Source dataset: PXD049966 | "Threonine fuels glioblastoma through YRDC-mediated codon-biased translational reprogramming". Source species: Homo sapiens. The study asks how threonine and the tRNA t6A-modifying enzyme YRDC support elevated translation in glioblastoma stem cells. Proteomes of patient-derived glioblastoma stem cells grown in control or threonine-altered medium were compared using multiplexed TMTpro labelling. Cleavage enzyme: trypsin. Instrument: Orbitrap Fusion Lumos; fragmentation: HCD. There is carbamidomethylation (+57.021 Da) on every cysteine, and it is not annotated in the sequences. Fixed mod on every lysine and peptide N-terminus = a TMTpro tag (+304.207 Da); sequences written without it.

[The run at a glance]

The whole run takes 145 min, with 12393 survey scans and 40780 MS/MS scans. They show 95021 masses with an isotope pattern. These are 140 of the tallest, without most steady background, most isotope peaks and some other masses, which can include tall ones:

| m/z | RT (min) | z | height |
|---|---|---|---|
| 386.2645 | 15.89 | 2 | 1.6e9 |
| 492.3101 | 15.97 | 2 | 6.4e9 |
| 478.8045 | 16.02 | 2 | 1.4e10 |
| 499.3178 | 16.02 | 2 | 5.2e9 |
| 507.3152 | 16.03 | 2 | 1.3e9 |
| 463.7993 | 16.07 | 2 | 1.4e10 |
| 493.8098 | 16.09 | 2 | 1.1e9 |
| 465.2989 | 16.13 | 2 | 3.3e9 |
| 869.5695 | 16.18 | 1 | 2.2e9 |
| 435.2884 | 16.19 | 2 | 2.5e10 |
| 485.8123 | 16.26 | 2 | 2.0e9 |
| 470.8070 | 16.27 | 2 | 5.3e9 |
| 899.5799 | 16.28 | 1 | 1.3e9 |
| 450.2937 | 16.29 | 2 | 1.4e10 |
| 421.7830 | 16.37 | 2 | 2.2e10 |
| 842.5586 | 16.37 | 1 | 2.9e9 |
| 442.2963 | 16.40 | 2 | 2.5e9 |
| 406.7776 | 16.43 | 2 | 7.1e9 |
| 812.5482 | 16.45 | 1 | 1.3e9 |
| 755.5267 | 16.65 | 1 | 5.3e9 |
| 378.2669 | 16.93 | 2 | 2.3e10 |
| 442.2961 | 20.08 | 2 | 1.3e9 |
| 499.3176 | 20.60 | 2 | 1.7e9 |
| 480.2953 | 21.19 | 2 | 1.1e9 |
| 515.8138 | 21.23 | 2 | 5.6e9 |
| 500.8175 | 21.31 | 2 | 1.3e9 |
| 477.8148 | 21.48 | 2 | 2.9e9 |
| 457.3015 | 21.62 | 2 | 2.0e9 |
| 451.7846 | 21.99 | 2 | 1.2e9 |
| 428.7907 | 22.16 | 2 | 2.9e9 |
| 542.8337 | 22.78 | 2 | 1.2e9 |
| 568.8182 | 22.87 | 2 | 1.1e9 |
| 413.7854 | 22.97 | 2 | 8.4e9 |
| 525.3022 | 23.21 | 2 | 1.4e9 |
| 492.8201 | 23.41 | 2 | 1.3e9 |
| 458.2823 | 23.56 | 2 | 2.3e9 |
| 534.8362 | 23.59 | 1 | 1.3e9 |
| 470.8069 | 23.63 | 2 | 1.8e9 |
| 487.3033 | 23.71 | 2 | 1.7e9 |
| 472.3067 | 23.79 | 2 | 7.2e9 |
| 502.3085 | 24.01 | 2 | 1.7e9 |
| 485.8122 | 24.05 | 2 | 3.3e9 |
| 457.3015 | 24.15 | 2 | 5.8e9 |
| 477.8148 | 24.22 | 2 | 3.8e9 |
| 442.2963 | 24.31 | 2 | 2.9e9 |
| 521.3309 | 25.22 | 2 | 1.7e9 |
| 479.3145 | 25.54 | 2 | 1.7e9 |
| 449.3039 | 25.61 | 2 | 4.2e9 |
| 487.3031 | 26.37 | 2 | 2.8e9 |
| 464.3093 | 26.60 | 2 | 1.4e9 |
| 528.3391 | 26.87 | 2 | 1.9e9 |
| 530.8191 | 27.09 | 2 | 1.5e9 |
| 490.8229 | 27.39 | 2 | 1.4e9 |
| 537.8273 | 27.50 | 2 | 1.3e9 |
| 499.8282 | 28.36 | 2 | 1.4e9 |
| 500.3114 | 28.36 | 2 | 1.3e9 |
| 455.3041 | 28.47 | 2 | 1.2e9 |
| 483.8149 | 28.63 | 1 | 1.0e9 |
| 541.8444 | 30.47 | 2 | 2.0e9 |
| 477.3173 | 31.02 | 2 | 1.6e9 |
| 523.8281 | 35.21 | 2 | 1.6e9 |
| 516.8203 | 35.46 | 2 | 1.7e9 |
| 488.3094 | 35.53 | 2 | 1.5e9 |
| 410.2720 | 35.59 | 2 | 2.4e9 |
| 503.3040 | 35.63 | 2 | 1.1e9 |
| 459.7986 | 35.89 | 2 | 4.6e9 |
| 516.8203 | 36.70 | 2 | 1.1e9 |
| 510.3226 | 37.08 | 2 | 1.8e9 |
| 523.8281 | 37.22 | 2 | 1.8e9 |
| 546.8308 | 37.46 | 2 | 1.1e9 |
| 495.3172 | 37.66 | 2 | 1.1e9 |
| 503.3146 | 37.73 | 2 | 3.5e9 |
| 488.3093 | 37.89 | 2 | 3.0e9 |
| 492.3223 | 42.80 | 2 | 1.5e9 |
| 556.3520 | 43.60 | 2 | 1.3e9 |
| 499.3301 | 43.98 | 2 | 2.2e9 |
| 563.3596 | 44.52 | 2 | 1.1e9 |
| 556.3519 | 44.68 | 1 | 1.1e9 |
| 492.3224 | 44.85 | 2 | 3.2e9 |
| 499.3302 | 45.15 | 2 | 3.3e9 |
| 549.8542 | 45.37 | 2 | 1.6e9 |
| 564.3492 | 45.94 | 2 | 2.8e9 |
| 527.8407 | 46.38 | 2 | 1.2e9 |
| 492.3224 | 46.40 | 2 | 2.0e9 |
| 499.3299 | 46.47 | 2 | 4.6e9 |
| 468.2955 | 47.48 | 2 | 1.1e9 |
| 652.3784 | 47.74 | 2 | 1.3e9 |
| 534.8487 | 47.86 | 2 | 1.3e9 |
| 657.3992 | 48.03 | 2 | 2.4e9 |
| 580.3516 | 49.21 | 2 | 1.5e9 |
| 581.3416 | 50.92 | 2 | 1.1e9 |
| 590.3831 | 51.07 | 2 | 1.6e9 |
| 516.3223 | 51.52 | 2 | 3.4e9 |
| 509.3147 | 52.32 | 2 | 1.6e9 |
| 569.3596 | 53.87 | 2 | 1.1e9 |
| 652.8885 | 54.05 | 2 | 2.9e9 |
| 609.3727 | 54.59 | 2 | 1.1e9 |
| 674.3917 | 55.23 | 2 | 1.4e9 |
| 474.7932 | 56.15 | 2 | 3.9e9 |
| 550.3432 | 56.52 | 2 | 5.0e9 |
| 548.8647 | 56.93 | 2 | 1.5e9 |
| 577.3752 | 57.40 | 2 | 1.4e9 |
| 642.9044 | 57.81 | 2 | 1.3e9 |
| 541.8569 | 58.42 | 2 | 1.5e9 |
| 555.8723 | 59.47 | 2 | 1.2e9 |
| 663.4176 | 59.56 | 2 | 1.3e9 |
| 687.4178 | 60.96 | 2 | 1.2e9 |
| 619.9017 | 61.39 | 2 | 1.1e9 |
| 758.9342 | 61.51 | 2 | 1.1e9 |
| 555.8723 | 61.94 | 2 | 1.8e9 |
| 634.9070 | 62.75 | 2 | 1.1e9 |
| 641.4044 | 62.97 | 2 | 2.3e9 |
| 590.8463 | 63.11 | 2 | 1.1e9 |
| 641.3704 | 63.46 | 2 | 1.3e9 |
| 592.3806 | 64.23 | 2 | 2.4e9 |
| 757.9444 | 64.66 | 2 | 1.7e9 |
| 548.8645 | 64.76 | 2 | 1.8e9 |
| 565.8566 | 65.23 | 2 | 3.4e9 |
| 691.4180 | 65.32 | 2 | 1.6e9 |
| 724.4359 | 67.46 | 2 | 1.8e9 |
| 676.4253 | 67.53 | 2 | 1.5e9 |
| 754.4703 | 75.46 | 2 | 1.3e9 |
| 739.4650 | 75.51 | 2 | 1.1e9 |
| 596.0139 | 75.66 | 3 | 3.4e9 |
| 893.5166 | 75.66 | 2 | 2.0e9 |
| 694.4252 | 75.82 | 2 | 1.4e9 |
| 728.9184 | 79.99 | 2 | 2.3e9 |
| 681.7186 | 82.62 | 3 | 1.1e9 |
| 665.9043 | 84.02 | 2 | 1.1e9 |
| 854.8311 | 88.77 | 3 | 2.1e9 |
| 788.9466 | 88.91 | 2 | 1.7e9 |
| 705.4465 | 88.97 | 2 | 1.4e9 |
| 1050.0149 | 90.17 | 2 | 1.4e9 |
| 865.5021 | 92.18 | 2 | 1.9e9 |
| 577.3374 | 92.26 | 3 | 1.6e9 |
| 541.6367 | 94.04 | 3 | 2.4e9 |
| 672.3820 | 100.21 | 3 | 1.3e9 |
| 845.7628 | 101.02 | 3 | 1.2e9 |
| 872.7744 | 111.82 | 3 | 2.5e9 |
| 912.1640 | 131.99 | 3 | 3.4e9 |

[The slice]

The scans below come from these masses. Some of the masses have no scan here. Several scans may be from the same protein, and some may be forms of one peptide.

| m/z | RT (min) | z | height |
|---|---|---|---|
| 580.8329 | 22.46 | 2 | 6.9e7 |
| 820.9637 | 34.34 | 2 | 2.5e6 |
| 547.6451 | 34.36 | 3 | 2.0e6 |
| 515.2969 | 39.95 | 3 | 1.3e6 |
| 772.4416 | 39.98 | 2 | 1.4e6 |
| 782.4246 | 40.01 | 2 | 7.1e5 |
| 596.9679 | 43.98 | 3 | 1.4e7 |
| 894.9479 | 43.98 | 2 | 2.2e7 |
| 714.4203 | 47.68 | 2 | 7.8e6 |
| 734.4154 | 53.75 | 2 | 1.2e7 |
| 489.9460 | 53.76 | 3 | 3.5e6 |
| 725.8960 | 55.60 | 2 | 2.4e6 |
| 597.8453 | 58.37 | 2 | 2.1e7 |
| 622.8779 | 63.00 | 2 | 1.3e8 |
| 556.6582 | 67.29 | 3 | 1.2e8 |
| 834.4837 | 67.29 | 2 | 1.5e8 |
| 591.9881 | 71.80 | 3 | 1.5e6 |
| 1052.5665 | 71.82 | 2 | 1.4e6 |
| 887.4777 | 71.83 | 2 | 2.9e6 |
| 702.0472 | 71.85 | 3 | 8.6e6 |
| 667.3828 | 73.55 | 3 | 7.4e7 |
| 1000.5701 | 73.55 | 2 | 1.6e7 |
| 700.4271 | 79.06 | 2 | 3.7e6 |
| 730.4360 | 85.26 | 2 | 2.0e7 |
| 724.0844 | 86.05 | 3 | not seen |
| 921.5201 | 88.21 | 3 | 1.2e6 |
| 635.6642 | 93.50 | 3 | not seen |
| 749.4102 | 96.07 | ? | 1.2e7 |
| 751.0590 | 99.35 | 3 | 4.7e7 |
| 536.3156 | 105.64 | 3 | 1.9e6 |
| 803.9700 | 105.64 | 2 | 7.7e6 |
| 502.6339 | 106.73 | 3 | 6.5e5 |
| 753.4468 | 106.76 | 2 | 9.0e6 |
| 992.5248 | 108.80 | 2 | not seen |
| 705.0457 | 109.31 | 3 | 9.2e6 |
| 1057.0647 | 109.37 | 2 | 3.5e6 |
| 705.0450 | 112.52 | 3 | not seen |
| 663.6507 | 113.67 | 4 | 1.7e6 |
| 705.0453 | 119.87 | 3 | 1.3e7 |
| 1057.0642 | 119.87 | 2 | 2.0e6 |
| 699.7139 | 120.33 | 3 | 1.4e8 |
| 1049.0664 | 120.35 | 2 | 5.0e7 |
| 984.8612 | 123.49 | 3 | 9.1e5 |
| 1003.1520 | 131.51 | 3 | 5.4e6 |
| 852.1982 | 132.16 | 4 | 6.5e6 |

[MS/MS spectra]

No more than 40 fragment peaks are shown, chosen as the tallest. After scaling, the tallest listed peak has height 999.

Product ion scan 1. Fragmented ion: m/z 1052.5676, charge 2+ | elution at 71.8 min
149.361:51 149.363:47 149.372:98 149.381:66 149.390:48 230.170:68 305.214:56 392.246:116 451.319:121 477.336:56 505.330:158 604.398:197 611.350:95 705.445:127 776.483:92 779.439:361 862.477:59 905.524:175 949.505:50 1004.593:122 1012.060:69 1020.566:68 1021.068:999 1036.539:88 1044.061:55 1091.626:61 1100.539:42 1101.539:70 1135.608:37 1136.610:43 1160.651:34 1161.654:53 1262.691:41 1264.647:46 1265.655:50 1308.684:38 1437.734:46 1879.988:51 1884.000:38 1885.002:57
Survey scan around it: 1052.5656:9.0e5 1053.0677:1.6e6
Candidate peptides:
  SIVTAEVSSM[Oxidation]PACK, probability 99%
Annotation: 451.319: y1+ | 611.350: y2+ | 779.439: y4+ | 1100.539: y7+ | 392.246: b1+ | 505.330: b2+ | 604.398: b3+ | 705.445: b4+ | 776.483: b5+ | 905.524: b6+ | 1004.593: b7+ | 1091.626: b8+ | 862.477: y5-CH4SO+ | 949.505: y6-CH4SO+ | 1036.539: y7-CH4SO+ | 1135.608: y8-CH4SO+ | 1264.647: y9-CH4SO+ | 1160.651: b9-H2O+ | 477.336: a2+ | 1020.566: parent-CH4SO++ | 1044.061: parent-NH3++ | 305.214: cleaved tag | 1136.610: y8-CH4SO+ isotope | 1265.655: y9-CH4SO+ isotope

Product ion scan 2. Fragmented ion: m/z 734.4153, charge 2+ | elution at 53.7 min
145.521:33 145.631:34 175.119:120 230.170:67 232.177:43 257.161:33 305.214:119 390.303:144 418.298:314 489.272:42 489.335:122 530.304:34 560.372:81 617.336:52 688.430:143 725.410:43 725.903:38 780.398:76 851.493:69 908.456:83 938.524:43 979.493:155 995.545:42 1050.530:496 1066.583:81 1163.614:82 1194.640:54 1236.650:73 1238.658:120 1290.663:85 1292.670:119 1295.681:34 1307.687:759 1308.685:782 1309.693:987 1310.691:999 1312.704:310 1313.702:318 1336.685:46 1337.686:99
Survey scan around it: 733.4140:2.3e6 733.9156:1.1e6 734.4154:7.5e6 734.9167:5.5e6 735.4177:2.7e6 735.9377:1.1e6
Candidate peptides:
  IAAQYSGAQVR, probability 99%
Annotation: 175.119: y1+ | 530.304: y5+ | 617.336: y6+ | 780.398: y7+ | 908.456: y8+ | 979.493: y9+ | 1050.530: y10+ | 418.298: b1+ | 489.335: b2+ | 560.372: b3+ | 688.430: b4+ | 851.493: b5+ | 938.524: b6+ | 995.545: b7+ | 1066.583: b8+ | 1194.640: b9+ | 257.161: y2-NH3+ | 390.303: a1+ | 725.410: parent-H2O++ | 725.903: parent-NH3++ | 305.214: cleaved tag

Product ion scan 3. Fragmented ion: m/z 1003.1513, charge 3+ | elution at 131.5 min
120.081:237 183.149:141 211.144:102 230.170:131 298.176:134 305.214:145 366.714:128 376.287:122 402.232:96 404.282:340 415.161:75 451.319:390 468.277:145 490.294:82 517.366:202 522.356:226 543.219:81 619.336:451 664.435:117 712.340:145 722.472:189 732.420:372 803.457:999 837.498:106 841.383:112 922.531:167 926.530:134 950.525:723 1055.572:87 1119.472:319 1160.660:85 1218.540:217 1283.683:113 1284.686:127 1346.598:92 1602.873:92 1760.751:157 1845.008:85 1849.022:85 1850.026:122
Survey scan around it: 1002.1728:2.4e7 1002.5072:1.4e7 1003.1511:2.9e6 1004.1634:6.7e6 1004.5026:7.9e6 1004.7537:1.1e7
Candidate peptides:
  GQELAFPLSPDW[Oxidation]QVDYESYTWR, probability 70%
Annotation: 712.340: y5+ | 841.383: y6+ | 1119.472: y8+ | 1218.540: y9+ | 1346.598: y10+ | 1760.751: y13+ | 490.294: b2+ | 619.336: b3+ | 732.420: b4+ | 803.457: b5+ | 950.525: b6+ | 1160.660: b8+ | 922.531: a6+ | 183.149: PL-CO internal | 211.144: PL internal | 298.176: PLS internal | 415.161: PDW[Oxidation] internal | 543.219: PDW[Oxidation]Q internal | 120.081: imm(F) | 305.214: cleaved tag

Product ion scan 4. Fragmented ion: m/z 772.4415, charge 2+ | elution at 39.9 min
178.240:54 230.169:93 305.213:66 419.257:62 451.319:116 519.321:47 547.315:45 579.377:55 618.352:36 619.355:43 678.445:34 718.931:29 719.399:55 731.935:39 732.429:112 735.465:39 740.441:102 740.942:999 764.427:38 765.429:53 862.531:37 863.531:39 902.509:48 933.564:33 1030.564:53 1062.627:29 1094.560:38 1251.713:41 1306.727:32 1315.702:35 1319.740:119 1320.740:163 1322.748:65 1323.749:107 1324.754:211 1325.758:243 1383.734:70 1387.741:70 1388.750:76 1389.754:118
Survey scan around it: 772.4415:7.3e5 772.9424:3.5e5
Candidate peptides:
  NQATM[Oxidation]VQK, probability 90%
Annotation: 451.319: y1+ | 579.377: y2+ | 678.445: y3+ | 419.257: b1+ | 547.315: b2+ | 618.352: b3+ | 719.399: b4+ | 862.531: y5-CH4SO+ | 933.564: y6-CH4SO+ | 519.321: a2+ | 740.441: parent-CH4SO++ | 305.213: cleaved tag | 863.531: y5-CH4SO+ isotope

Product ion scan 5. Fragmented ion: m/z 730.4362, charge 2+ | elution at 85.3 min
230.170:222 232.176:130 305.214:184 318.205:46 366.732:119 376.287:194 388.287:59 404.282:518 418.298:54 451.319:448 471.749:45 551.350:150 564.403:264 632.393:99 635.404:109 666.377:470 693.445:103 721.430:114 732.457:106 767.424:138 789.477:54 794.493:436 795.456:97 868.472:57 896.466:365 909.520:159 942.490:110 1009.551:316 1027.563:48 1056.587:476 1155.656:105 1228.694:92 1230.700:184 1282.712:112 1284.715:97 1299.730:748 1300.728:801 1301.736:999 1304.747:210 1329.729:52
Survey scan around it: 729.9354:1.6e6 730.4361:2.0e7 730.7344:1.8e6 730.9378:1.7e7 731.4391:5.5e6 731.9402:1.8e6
Candidate peptides:
  VFDTELK, probability 99%
Annotation: 451.319: y1+ | 564.403: y2+ | 693.445: y3+ | 794.493: y4+ | 909.520: y5+ | 1056.587: y6+ | 404.282: b1+ | 551.350: b2+ | 666.377: b3+ | 767.424: b4+ | 896.466: b5+ | 1009.551: b6+ | 376.287: a1+ | 868.472: a5+ | 721.430: parent-H2O++ | 305.214: cleaved tag

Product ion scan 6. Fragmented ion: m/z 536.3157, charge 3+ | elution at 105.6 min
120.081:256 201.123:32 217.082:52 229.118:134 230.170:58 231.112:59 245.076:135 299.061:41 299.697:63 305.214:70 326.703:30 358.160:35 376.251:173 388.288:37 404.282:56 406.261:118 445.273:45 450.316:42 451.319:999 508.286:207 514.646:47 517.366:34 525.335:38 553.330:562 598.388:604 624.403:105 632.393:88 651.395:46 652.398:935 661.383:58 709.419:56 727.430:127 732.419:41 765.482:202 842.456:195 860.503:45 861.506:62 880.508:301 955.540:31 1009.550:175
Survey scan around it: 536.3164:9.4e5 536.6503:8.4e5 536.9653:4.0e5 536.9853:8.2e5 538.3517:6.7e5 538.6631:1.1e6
Candidate peptides:
  TFVLDEFK, probability 99%
Annotation: 451.319: y1+ | 598.388: y2+ | 299.697: y2++ | 727.430: y3+ | 842.456: y4+ | 955.540: y5+ | 406.261: b1+ | 553.330: b2+ | 652.398: b3+ | 765.482: b4+ | 880.508: b5+ | 1009.550: b6+ | 709.419: y3-H2O+ | 525.335: a2+ | 624.403: a3+ | 201.123: LD-CO internal | 217.082: DE-CO internal | 229.118: LD internal | 245.076: DE internal | 358.160: LDE internal | 120.081: imm(F) | 305.214: cleaved tag

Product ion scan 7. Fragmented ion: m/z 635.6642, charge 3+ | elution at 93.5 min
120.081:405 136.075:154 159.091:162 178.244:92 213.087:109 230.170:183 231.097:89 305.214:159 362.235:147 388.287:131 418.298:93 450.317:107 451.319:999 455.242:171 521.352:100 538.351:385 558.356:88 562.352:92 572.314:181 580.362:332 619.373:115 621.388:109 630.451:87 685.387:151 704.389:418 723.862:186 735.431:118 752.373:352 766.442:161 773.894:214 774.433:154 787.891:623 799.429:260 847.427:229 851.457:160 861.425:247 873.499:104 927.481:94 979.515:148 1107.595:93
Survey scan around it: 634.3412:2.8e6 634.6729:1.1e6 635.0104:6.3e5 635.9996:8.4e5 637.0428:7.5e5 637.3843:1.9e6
Candidate peptides:
  GLNDFQCWEK, probability 99%
Annotation: 451.319: y1+ | 580.362: y2+ | 766.442: y3+ | 362.235: b1+ | 704.389: b4+ | 851.457: b5+ | 979.515: b6+ | 562.352: y2-H2O+ | 120.081: imm(F) | 159.091: imm(W) | 305.214: cleaved tag

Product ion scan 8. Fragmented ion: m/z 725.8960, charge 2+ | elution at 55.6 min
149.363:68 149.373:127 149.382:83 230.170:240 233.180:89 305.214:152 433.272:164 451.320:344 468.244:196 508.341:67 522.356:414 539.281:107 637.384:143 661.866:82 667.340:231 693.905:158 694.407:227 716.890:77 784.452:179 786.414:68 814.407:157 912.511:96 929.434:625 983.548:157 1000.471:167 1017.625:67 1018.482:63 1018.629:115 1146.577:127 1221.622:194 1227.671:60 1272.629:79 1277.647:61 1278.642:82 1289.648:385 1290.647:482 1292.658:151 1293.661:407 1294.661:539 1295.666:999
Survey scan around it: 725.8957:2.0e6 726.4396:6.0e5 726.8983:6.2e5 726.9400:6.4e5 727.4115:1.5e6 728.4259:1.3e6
Candidate peptides:
  M[Dioxidation]AQFDAK, probability 90%
Annotation: 451.320: y1+ | 522.356: y2+ | 637.384: y3+ | 784.452: y4+ | 912.511: y5+ | 983.548: y6+ | 468.244: b1+ | 539.281: b2+ | 667.340: b3+ | 814.407: b4+ | 929.434: b5+ | 1000.471: b6+ | 786.414: a4+ | 716.890: parent-H2O++ | 305.214: cleaved tag

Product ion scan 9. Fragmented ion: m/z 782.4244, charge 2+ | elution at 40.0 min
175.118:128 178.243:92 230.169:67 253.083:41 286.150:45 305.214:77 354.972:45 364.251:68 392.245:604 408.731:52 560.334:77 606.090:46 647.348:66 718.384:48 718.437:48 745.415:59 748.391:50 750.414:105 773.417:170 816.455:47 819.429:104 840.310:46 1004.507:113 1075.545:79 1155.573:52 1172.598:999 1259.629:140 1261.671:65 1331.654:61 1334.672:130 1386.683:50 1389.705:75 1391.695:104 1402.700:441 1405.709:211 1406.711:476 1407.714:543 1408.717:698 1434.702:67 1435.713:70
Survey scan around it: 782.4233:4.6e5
Candidate peptides:
  SPAGQASSSLAQR, probability 99%
Annotation: 175.118: y1+ | 748.391: y7+ | 819.429: y8+ | 1004.507: y10+ | 1075.545: y11+ | 1172.598: y12+ | 392.245: b1+ | 560.334: b3+ | 745.415: b5+ | 816.455: b6+ | 1261.671: b11+ | 286.150: y2-NH3+ | 1155.573: y12-NH3+ | 364.251: a1+ | 773.417: parent-H2O++ | 305.214: cleaved tag

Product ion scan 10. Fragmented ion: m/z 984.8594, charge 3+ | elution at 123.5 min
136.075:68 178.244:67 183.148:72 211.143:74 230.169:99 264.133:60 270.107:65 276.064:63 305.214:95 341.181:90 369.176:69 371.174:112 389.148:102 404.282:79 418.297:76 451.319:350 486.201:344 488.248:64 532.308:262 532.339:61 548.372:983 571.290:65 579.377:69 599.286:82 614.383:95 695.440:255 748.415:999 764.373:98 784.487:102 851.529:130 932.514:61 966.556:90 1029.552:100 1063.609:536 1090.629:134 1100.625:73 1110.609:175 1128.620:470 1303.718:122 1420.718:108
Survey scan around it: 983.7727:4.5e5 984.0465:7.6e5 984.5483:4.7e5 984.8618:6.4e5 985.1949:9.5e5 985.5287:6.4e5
Candidate peptides:
  VQTDPPSVPICDLYPN[Deamidated]GVFPK, probability 99%
Annotation: 451.319: y1+ | 548.372: y2+ | 695.440: y3+ | 851.529: y5+ | 966.556: y6+ | 1063.609: y7+ | 532.308: y7++ | 404.282: b1+ | 532.339: b2+ | 748.415: b4+ | 1029.552: b7+ | 1128.620: b8+ | 1110.609: b8-H2O+ | 1100.625: a8+ | 183.148: PI-CO internal | 211.143: PI internal | 270.107: PN[Deamidated]G internal | 276.064: CD internal | 369.176: PN[Deamidated]GV internal | 371.174: PIC internal | 389.148: ICD internal | 486.201: PICD internal | 599.286: PICDL internal | 136.075: imm(Y) | 305.214: cleaved tag

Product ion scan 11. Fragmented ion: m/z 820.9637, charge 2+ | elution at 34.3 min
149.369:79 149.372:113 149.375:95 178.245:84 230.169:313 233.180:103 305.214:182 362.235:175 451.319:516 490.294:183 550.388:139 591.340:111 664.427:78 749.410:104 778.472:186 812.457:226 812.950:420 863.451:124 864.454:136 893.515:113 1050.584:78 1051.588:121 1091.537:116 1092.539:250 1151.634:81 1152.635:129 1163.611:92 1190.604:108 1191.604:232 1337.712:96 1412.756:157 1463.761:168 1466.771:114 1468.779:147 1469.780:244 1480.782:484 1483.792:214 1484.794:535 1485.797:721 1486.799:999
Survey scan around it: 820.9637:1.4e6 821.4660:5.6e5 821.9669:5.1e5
Candidate peptides:
  GQTGTNGGNVK, probability 99%
Annotation: 451.319: y1+ | 550.388: y2+ | 664.427: y3+ | 778.472: y5+ | 1050.584: y8+ | 1151.634: y9+ | 362.235: b1+ | 490.294: b2+ | 591.340: b3+ | 749.410: b5+ | 863.451: b6+ | 1091.537: b9+ | 1190.604: b10+ | 305.214: cleaved tag | 864.454: b6+ isotope

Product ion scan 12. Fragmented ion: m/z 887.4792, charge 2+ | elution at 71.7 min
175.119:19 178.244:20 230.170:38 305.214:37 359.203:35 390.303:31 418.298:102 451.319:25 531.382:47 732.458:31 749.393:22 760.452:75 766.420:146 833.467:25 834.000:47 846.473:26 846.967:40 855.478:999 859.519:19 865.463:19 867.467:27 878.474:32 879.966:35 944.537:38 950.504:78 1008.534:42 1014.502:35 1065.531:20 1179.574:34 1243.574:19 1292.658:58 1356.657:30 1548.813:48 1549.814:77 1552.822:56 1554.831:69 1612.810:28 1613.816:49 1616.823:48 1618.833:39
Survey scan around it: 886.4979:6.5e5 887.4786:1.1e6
Candidate peptides:
  LLNDM[Oxidation]TPPVNPSR, probability 99%
Annotation: 175.119: y1+ | 359.203: y3+ | 766.420: y7+ | 867.467: y8+ | 1014.502: y9+ | 1243.574: y11+ | 1356.657: y12+ | 418.298: b1+ | 531.382: b2+ | 760.452: b4+ | 1008.534: b6+ | 749.393: y7-NH3+ | 950.504: y9-CH4SO+ | 1065.531: y10-CH4SO+ | 1179.574: y11-CH4SO+ | 1292.658: y12-CH4SO+ | 944.537: b6-CH4SO+ | 390.303: a1+ | 732.458: a4+ | 855.478: parent-CH4SO++ | 878.474: parent-H2O++ | 305.214: cleaved tag

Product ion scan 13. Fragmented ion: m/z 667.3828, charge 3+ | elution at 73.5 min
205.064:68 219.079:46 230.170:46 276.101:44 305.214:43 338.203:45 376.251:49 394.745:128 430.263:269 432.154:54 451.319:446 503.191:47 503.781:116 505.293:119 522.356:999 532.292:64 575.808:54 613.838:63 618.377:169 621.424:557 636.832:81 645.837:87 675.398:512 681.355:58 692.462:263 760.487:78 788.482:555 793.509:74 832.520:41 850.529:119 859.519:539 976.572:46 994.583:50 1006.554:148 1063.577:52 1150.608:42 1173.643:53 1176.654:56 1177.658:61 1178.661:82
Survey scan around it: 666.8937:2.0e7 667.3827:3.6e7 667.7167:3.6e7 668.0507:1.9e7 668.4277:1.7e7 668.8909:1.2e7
Candidate peptides:
  AEIGIAM[Oxidation]GSGTAVAK, probability 99%
Annotation: 451.319: y1+ | 522.356: y2+ | 621.424: y3+ | 692.462: y4+ | 793.509: y5+ | 850.529: y6+ | 994.583: y8+ | 376.251: b1+ | 505.293: b2+ | 618.377: b3+ | 675.398: b4+ | 788.482: b5+ | 859.519: b6+ | 1006.554: b7+ | 1063.577: b8+ | 1150.608: b9+ | 832.520: y6-H2O+ | 976.572: y8-H2O+ | 760.487: a5+ | 205.064: M[Oxidation]G internal | 219.079: AM[Oxidation] internal | 276.101: AM[Oxidation]G internal | 305.214: cleaved tag

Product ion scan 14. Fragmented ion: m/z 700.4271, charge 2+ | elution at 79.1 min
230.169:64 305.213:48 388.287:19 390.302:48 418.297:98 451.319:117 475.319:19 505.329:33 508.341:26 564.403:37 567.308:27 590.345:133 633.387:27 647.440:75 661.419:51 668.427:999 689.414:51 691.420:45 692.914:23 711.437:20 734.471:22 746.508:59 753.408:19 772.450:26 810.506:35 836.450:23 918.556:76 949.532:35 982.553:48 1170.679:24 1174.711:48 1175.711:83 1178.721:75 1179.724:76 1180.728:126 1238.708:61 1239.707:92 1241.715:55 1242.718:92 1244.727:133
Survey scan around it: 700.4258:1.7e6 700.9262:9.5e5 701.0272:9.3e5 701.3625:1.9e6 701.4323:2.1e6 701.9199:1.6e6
Candidate peptides:
  IGDVM[Oxidation]LK, probability 99%
Annotation: 451.319: y1+ | 564.403: y2+ | 711.437: y3+ | 810.506: y4+ | 982.553: y6+ | 418.297: b1+ | 475.319: b2+ | 590.345: b3+ | 689.414: b4+ | 836.450: b5+ | 949.532: b6+ | 647.440: y3-CH4SO+ | 746.508: y4-CH4SO+ | 918.556: y6-CH4SO+ | 772.450: b5-CH4SO+ | 390.302: a1+ | 661.419: a4+ | 668.427: parent-CH4SO++ | 691.420: parent-H2O++ | 305.213: cleaved tag

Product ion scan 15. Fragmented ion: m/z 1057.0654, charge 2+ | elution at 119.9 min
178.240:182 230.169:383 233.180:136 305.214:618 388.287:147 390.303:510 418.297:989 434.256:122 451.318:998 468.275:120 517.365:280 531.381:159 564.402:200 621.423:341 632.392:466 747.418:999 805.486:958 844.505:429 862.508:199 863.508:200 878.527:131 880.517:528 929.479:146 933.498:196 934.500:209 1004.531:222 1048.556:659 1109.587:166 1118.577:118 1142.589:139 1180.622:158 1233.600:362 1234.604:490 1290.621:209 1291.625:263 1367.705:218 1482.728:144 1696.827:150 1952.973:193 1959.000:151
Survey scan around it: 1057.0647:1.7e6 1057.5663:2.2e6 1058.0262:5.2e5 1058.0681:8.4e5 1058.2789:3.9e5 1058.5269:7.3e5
Candidate peptides:
  IVDDWANDGW[Oxidation]GLK, probability 90%
Annotation: 451.318: y1+ | 564.402: y2+ | 621.423: y3+ | 880.517: y5+ | 1109.587: y7+ | 1180.622: y8+ | 418.297: b1+ | 517.365: b2+ | 632.392: b3+ | 747.418: b4+ | 933.498: b5+ | 1004.531: b6+ | 1118.577: b7+ | 1233.600: b8+ | 1290.621: b9+ | 805.486: y4-H2O+ | 390.303: a1+ | 1048.556: parent-NH3++ | 305.214: cleaved tag | 934.500: b5+ isotope | 1234.604: b8+ isotope | 1291.625: b9+ isotope

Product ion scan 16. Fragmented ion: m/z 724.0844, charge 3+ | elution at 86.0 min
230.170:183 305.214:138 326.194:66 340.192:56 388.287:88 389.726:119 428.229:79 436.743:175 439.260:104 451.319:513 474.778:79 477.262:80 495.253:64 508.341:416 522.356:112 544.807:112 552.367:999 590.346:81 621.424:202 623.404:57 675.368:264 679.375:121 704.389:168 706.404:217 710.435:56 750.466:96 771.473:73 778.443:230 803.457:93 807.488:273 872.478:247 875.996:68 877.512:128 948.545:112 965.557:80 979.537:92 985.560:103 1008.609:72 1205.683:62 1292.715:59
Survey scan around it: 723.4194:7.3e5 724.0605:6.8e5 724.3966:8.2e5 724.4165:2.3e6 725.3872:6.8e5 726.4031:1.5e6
Candidate peptides:
  AM[Oxidation]GVVVATGVNTEIGK, probability 99%
Annotation: 451.319: y1+ | 508.341: y2+ | 621.424: y3+ | 750.466: y4+ | 965.557: y6+ | 679.375: b4+ | 778.443: b5+ | 877.512: b6+ | 948.545: b7+ | 1205.683: b10+ | 305.214: cleaved tag

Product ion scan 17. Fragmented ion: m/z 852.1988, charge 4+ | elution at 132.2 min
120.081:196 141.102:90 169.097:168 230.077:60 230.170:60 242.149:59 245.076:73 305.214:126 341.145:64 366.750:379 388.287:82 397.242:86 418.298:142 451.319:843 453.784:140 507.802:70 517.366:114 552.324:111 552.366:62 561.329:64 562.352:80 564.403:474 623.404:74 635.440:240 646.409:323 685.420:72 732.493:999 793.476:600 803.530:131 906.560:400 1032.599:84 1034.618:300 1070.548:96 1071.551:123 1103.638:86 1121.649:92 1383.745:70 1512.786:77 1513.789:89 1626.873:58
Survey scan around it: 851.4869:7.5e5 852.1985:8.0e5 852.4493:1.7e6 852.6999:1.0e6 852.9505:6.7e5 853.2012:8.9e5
Candidate peptides:
  IVEFLQSFDEITAM[Oxidation]TGDGVNDAPALK, probability 99%
Annotation: 451.319: y1+ | 564.403: y2+ | 635.440: y3+ | 732.493: y4+ | 366.750: y4++ | 803.530: y5+ | 1032.599: y7+ | 418.298: b1+ | 517.366: b2+ | 646.409: b3+ | 793.476: b4+ | 906.560: b5+ | 1034.618: b6+ | 1121.649: b7+ | 1383.745: b9+ | 1512.786: b10+ | 507.802: y7-H2O++ | 1103.638: b7-H2O+ | 141.102: AP-CO internal | 169.097: AP internal | 230.077: ND internal | 242.149: LQ internal | 245.076: DE internal | 120.081: imm(F) | 305.214: cleaved tag | 1513.789: b10+ isotope

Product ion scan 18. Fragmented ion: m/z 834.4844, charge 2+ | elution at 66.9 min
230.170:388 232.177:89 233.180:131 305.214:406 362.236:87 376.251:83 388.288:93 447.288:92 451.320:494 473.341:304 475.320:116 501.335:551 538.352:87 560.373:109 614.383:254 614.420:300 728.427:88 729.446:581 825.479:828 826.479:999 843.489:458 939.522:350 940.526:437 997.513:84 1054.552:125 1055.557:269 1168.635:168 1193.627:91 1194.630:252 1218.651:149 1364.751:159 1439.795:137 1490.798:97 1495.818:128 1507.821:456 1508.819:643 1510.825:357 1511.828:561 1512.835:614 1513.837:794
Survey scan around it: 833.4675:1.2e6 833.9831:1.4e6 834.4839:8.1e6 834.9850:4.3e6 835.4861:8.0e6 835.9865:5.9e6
Candidate peptides:
  PVIDNPNYK, probability 99%
Annotation: 451.320: y1+ | 614.383: y2+ | 728.427: y3+ | 825.479: y4+ | 939.522: y5+ | 1054.552: y6+ | 501.335: b2+ | 614.420: b3+ | 729.446: b4+ | 843.489: b5+ | 473.341: a2+ | 305.214: cleaved tag

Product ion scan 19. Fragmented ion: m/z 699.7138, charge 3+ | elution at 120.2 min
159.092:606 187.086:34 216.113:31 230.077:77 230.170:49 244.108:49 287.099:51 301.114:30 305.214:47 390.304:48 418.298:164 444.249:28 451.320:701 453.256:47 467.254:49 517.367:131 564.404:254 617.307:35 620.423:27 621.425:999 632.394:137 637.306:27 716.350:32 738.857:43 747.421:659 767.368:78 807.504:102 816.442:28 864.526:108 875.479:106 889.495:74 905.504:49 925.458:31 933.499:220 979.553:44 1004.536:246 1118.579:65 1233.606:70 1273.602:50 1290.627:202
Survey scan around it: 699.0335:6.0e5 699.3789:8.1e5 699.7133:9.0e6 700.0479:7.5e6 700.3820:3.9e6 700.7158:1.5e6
Relative to scan 15, the neutral mass is about 16.00 Da lighter. Shared peaks include scan 15's b5+, b6+, b7+, b8+, b9+, y1+, y2+ and y3+. Shifted by that mass: scan 15's y5+ to 864.526.
Candidate peptides:
  IVDDWANDGWGLK, probability 99%
Annotation: 451.320: y1+ | 564.404: y2+ | 621.425: y3+ | 807.504: y4+ | 864.526: y5+ | 979.553: y6+ | 418.298: b1+ | 517.367: b2+ | 632.394: b3+ | 747.421: b4+ | 933.499: b5+ | 1004.536: b6+ | 1118.579: b7+ | 1233.606: b8+ | 1290.627: b9+ | 1273.602: b9-NH3+ | 390.304: a1+ | 905.504: a5+ | 216.113: GW-CO internal | 230.077: ND internal | 244.108: GW internal | 287.099: NDG internal | 301.114: AND internal | 159.092: imm(W) | 305.214: cleaved tag

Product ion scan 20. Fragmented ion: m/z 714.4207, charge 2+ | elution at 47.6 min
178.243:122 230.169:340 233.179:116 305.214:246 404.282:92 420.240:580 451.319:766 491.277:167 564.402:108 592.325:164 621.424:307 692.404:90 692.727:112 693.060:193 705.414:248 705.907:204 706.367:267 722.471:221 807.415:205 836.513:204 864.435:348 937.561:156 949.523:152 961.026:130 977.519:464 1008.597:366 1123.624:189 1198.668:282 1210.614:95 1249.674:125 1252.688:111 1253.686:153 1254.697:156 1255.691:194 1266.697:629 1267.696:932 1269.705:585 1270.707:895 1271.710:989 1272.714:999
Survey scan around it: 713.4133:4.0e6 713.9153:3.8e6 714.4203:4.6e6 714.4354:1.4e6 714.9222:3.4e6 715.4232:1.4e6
Candidate peptides:
  DATNTGIK, probability 99%
Annotation: 451.319: y1+ | 564.402: y2+ | 621.424: y3+ | 722.471: y4+ | 836.513: y5+ | 937.561: y6+ | 1008.597: y7+ | 420.240: b1+ | 491.277: b2+ | 592.325: b3+ | 706.367: b4+ | 807.415: b5+ | 864.435: b6+ | 977.519: b7+ | 949.523: a7+ | 705.414: parent-H2O++ | 705.907: parent-NH3++ | 305.214: cleaved tag

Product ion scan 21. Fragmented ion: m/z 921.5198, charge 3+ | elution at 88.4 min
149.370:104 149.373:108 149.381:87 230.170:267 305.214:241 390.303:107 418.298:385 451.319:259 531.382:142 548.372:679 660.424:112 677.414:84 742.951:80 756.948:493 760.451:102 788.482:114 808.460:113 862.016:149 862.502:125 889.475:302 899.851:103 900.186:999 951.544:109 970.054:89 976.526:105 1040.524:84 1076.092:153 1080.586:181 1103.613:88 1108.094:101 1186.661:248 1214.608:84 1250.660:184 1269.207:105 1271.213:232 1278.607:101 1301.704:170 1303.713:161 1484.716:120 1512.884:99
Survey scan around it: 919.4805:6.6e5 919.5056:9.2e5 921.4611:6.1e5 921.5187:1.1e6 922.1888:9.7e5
Candidate peptides:
  ILEQYEKPLSEM[Oxidation]EPK, probability 99%
Annotation: 451.319: y1+ | 548.372: y2+ | 677.414: y3+ | 1040.524: y6+ | 1250.660: y8+ | 418.298: b1+ | 531.382: b2+ | 660.424: b3+ | 788.482: b4+ | 951.544: b5+ | 1080.586: b6+ | 1512.884: b7+ | 756.948: b7++ | 862.016: b9++ | 970.054: b11++ | 1108.094: b13++ | 760.451: y4-CH4SO+ | 976.526: y6-CH4SO+ | 1186.661: y8-CH4SO+ | 390.303: a1+ | 900.186: parent-CH4SO+++ | 305.214: cleaved tag

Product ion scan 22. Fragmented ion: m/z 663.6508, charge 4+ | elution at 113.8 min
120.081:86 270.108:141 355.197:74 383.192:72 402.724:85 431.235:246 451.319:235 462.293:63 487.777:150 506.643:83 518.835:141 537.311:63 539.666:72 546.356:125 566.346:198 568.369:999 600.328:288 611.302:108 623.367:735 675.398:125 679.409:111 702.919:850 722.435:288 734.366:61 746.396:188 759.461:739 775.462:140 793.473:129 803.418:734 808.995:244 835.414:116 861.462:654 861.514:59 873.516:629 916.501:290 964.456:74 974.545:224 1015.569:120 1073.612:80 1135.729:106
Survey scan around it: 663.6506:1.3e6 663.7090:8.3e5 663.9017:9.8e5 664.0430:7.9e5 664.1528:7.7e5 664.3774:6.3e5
Candidate peptides:
  AKDIVPGDIVEIAVGDK, probability 99%
Annotation: 451.319: y1+ | 566.346: y2+ | 623.367: y3+ | 722.435: y4+ | 793.473: y5+ | 462.293: b3++ | 518.835: b4++ | 1135.729: b5+ | 568.369: b5++ | 702.919: b8++ | 759.461: b9++ | 808.995: b10++ | 873.516: b11++ | 775.462: y5-H2O+ | 270.108: PGD internal | 383.192: PGDI internal | 611.302: PGDIVE internal

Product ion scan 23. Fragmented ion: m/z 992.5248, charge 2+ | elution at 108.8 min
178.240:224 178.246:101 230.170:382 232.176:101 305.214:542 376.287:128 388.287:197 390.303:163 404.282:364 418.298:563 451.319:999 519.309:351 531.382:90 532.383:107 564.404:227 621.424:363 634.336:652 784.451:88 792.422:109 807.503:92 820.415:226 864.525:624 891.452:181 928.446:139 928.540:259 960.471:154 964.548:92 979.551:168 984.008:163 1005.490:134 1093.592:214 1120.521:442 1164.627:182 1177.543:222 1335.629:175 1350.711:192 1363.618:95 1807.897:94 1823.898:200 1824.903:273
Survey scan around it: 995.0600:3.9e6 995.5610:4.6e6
Compared with scan 19, this peptide measures about 113.08 Da lighter. Recurring here: that scan's y1+, y2+, y3+, y4+, y5+ and y6+. Shifted by that mass: scan 19's b2+ to 404.282 (b1+ here), b3+ to 519.309 (b2+ here), b4+ to 634.336 (b3+ here), b5+ to 820.415 (b4+ here), b6+ to 891.452 (b5+ here).
Candidate peptides:
  VDDWANDGWGLK, probability 99%
Annotation: 451.319: y1+ | 564.404: y2+ | 621.424: y3+ | 807.503: y4+ | 864.525: y5+ | 979.551: y6+ | 1093.592: y7+ | 1164.627: y8+ | 1350.711: y9+ | 404.282: b1+ | 519.309: b2+ | 634.336: b3+ | 820.415: b4+ | 891.452: b5+ | 1005.490: b6+ | 1120.521: b7+ | 1177.543: b8+ | 1363.618: b9+ | 376.287: a1+ | 792.422: a4+ | 1335.629: a9+ | 984.008: parent-NH3++ | 305.214: cleaved tag

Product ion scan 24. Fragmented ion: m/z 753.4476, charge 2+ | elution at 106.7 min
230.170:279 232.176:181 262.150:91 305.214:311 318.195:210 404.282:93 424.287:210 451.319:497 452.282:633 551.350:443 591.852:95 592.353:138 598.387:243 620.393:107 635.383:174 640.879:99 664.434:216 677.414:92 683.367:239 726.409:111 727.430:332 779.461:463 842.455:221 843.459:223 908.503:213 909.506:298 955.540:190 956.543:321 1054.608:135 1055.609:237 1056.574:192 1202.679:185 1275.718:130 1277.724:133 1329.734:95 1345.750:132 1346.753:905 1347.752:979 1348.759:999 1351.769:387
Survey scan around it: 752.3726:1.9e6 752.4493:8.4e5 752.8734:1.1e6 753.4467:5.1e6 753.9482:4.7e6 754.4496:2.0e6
Relative to scan 6, the neutral mass is about 101.04 Da lighter. Recurring here: scan 6's y1+, y2+, y3+, y4+ and y5+. Shifted by that mass: that scan's b2+ to 452.282 (b1+ here), b3+ to 551.350 (b2+ here), b4+ to 664.434 (b3+ here), b5+ to 779.461 (b4+ here), b6+ to 908.503 (b5+ here).
Candidate peptides:
  FVLDEFK, probability 99%
Annotation: 451.319: y1+ | 598.387: y2+ | 727.430: y3+ | 842.455: y4+ | 955.540: y5+ | 1054.608: y6+ | 452.282: b1+ | 551.350: b2+ | 664.434: b3+ | 779.461: b4+ | 908.503: b5+ | 424.287: a1+ | 305.214: cleaved tag | 843.459: y4+ isotope

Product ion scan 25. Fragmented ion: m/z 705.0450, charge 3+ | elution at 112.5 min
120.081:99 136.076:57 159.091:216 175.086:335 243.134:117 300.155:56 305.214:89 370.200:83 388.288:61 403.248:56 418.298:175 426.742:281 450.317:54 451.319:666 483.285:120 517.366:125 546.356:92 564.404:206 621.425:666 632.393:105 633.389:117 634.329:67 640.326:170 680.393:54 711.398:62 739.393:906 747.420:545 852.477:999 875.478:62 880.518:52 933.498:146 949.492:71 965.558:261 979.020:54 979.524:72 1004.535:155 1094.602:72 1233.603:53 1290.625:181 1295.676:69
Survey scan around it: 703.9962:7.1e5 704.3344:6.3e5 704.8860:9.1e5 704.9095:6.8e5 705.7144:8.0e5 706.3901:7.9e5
The same neutral mass as scan 15, in a different charge state, but 7 min earlier. Shared peaks include that scan's b5+, b6+, b8+, b9+, y1+, y2+, y3+ and y5+.
Candidate peptides:
  IVDDWANDGW[Oxidation]GLK, probability 90%
Annotation: 451.319: y1+ | 564.404: y2+ | 621.425: y3+ | 880.518: y5+ | 418.298: b1+ | 517.366: b2+ | 632.393: b3+ | 747.420: b4+ | 933.498: b5+ | 1004.535: b6+ | 1233.603: b8+ | 1290.625: b9+ | 159.091: imm(W) | 305.214: cleaved tag

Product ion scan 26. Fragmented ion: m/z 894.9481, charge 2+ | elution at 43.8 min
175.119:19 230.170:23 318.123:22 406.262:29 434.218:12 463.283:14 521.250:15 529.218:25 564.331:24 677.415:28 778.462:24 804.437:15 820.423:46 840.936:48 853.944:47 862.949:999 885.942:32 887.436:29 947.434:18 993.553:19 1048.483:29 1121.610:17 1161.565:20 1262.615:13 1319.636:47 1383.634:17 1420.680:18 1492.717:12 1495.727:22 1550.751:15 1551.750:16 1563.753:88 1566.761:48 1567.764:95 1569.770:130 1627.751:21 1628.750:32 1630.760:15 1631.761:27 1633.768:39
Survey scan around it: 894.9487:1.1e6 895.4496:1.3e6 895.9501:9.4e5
Candidate peptides:
  TGTLTTNQM[Oxidation]SVCR, probability 90%
Annotation: 175.119: y1+ | 434.218: y3+ | 521.250: y4+ | 1383.634: y12+ | 406.262: b1+ | 463.283: b2+ | 564.331: b3+ | 677.415: b4+ | 778.462: b5+ | 993.553: b7+ | 1121.610: b8+ | 318.123: y2-NH3+ | 947.434: y8-CH4SO+ | 1048.483: y9-CH4SO+ | 1161.565: y10-CH4SO+ | 1262.615: y11-CH4SO+ | 1319.636: y12-CH4SO+ | 862.949: parent-CH4SO++ | 885.942: parent-H2O++

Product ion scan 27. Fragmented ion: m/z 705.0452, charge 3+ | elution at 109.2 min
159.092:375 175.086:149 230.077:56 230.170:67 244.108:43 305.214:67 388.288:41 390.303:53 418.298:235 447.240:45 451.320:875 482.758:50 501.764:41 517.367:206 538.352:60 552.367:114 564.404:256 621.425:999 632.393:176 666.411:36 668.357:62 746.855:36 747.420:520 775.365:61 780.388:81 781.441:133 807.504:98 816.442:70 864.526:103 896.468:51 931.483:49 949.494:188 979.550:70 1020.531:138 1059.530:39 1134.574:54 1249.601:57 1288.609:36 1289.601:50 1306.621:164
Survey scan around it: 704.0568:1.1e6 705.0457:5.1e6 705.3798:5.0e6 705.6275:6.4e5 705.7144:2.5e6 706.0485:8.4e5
The same precursor as scan 25, but 3 min earlier. A modification may sit on another residue here, which would move the fragments between the two sites. Shared peaks include that scan's b1+, b2+, b3+, b4+, y1+, y2+ and y3+.
Candidate peptides:
  IVDDW[Oxidation]ANDGWGLK, probability 90%
Annotation: 451.320: y1+ | 564.404: y2+ | 621.425: y3+ | 807.504: y4+ | 864.526: y5+ | 979.550: y6+ | 418.298: b1+ | 517.367: b2+ | 632.393: b3+ | 747.420: b4+ | 949.494: b5+ | 1020.531: b6+ | 1134.574: b7+ | 1249.601: b8+ | 1306.621: b9+ | 931.483: b5-H2O+ | 1288.609: b9-H2O+ | 1289.601: b9-NH3+ | 390.303: a1+ | 230.077: ND internal | 244.108: GW internal | 159.092: imm(W) | 305.214: cleaved tag

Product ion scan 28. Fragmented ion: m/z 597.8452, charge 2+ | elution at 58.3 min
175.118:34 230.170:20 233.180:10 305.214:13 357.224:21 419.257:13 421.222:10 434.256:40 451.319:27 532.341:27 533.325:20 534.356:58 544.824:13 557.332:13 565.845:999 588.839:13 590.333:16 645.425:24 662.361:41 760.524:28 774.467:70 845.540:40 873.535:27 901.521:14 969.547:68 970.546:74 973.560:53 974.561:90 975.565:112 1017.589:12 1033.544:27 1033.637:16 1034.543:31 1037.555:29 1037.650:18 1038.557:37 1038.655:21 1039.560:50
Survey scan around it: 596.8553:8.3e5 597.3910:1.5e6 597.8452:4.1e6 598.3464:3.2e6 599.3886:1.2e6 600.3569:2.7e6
Candidate peptides:
  NLIEVM[Oxidation]R, probability 90%
Annotation: 175.118: y1+ | 421.222: y3+ | 419.257: b1+ | 532.341: b2+ | 645.425: b3+ | 774.467: b4+ | 873.535: b5+ | 357.224: y3-CH4SO+ | 845.540: a5+ | 565.845: parent-CH4SO++ | 588.839: parent-H2O++ | 305.214: cleaved tag

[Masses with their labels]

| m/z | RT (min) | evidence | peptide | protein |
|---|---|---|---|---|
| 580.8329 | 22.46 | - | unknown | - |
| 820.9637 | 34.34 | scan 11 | GQTGTNGGNVK | NR3C1 |
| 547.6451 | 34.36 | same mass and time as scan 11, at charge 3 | GQTGTNGGNVK | NR3C1 |
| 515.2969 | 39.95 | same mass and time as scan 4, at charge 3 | NQATM[Oxidation]VQK | DGKZ (or a close relative) |
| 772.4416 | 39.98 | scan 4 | NQATM[Oxidation]VQK | DGKZ (or a close relative) |
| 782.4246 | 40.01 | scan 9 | SPAGQASSSLAQR | DGKZ |
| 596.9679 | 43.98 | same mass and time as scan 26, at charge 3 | TGTLTTNQM[Oxidation]SVCR | ATP2A2 (or a close relative) |
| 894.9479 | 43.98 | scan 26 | TGTLTTNQM[Oxidation]SVCR | ATP2A2 (or a close relative) |
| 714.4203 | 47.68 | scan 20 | DATNTGIK | METAP2 |
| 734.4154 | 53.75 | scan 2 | IAAQYSGAQVR | EEF1G |
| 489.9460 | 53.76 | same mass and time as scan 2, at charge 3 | IAAQYSGAQVR | EEF1G |
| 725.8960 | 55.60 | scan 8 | M[Dioxidation]AQFDAK | EEF1G |
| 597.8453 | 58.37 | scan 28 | NLIEVM[Oxidation]R | SAMM50 |
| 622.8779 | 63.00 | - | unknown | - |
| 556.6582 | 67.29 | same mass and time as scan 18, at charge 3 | PVIDNPNYK | CANX |
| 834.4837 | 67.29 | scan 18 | PVIDNPNYK | CANX |
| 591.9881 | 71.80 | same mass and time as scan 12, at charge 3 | LLNDM[Oxidation]TPPVNPSR | CANX |
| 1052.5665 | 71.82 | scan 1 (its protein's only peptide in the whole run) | SIVTAEVSSM[Oxidation]PACK | TRAPPC6B (rests on one peptide) |
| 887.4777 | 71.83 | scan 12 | LLNDM[Oxidation]TPPVNPSR | CANX |
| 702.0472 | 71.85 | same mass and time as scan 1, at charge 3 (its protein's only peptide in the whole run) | SIVTAEVSSM[Oxidation]PACK | TRAPPC6B (rests on one peptide) |
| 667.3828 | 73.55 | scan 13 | AEIGIAM[Oxidation]GSGTAVAK | ATP2A2 (or a close relative) |
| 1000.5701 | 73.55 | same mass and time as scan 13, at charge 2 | AEIGIAM[Oxidation]GSGTAVAK | ATP2A2 (or a close relative) |
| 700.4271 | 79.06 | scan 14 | IGDVM[Oxidation]LK | FARP1 |
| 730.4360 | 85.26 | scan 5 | VFDTELK | ATP2A2 |
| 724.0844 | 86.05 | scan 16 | AM[Oxidation]GVVVATGVNTEIGK | ATP2A2 |
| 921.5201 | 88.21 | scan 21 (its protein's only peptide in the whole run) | ILEQYEKPLSEM[Oxidation]EPK | ARHGEF10 (rests on one peptide) |
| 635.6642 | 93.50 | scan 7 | GLNDFQCWEK | GINS3 |
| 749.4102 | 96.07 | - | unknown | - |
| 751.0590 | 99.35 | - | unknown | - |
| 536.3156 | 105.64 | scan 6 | TFVLDEFK | EEF1G |
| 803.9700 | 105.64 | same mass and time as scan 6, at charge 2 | TFVLDEFK | EEF1G |
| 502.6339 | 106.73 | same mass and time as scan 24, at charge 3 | FVLDEFK | EEF1G |
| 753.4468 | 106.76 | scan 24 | FVLDEFK | EEF1G |
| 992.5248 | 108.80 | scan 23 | VDDWANDGWGLK | CANX |
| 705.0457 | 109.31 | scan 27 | IVDDW[Oxidation]ANDGWGLK | CANX |
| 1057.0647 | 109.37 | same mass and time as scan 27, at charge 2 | IVDDW[Oxidation]ANDGWGLK | CANX |
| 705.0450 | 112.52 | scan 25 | IVDDWANDGW[Oxidation]GLK | CANX |
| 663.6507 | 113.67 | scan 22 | AKDIVPGDIVEIAVGDK | ATP2A2 |
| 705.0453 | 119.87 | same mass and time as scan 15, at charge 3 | IVDDWANDGW[Oxidation]GLK | CANX |
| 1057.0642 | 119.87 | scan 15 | IVDDWANDGW[Oxidation]GLK | CANX |
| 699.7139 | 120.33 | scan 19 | IVDDWANDGWGLK | CANX |
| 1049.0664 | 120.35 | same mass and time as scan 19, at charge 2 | IVDDWANDGWGLK | CANX |
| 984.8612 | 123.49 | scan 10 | VQTDPPSVPICDLYPN[Deamidated]GVFPK | METAP2 |
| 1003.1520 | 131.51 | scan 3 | GQELAFPLSPDW[Oxidation]QVDYESYTWR (uncertain) | EEF1G, if the peptide is right |
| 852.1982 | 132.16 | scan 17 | IVEFLQSFDEITAM[Oxidation]TGDGVNDAPALK | ATP2A2 |

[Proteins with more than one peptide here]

- Scans 2, 6, 8 and 24: 4 peptides of Elongation factor 1-gamma (EEF1G, P26641). These scans cover residues 20-30, 213-219 and 287-294 of its 437 residues. Scan 3 may belong here too.
- Scans 4 and 9: 2 peptides of Isoform 2 of Diacylglycerol kinase zeta (DGKZ, Q13574-1). These scans cover residues 37-49 and 806-813 of its 1117 residues. 1 of the peptides could also come from a close relative.
- Scans 5, 13, 16, 17, 22 and 26: 6 peptides of Sarcoplasmic/endoplasmic reticulum calcium ATPase 2 (ATP2A2, P16615). These scans cover residues 142-158, 219-234, 353-365, 454-460, 686-711 and 713-727 of its 1042 residues. 2 of the peptides could also come from a close relative.
- Scans 10 and 20: 2 peptides of Methionine aminopeptidase 2 (METAP2, P50579). These scans cover residues 111-131 and 282-289 of its 478 residues.
- Scans 12, 15, 18, 19, 23, 25 and 27: 4 peptides of Calnexin (CANX, P27824). These scans cover residues 262-274, 372-380 and 446-458 of its 592 residues.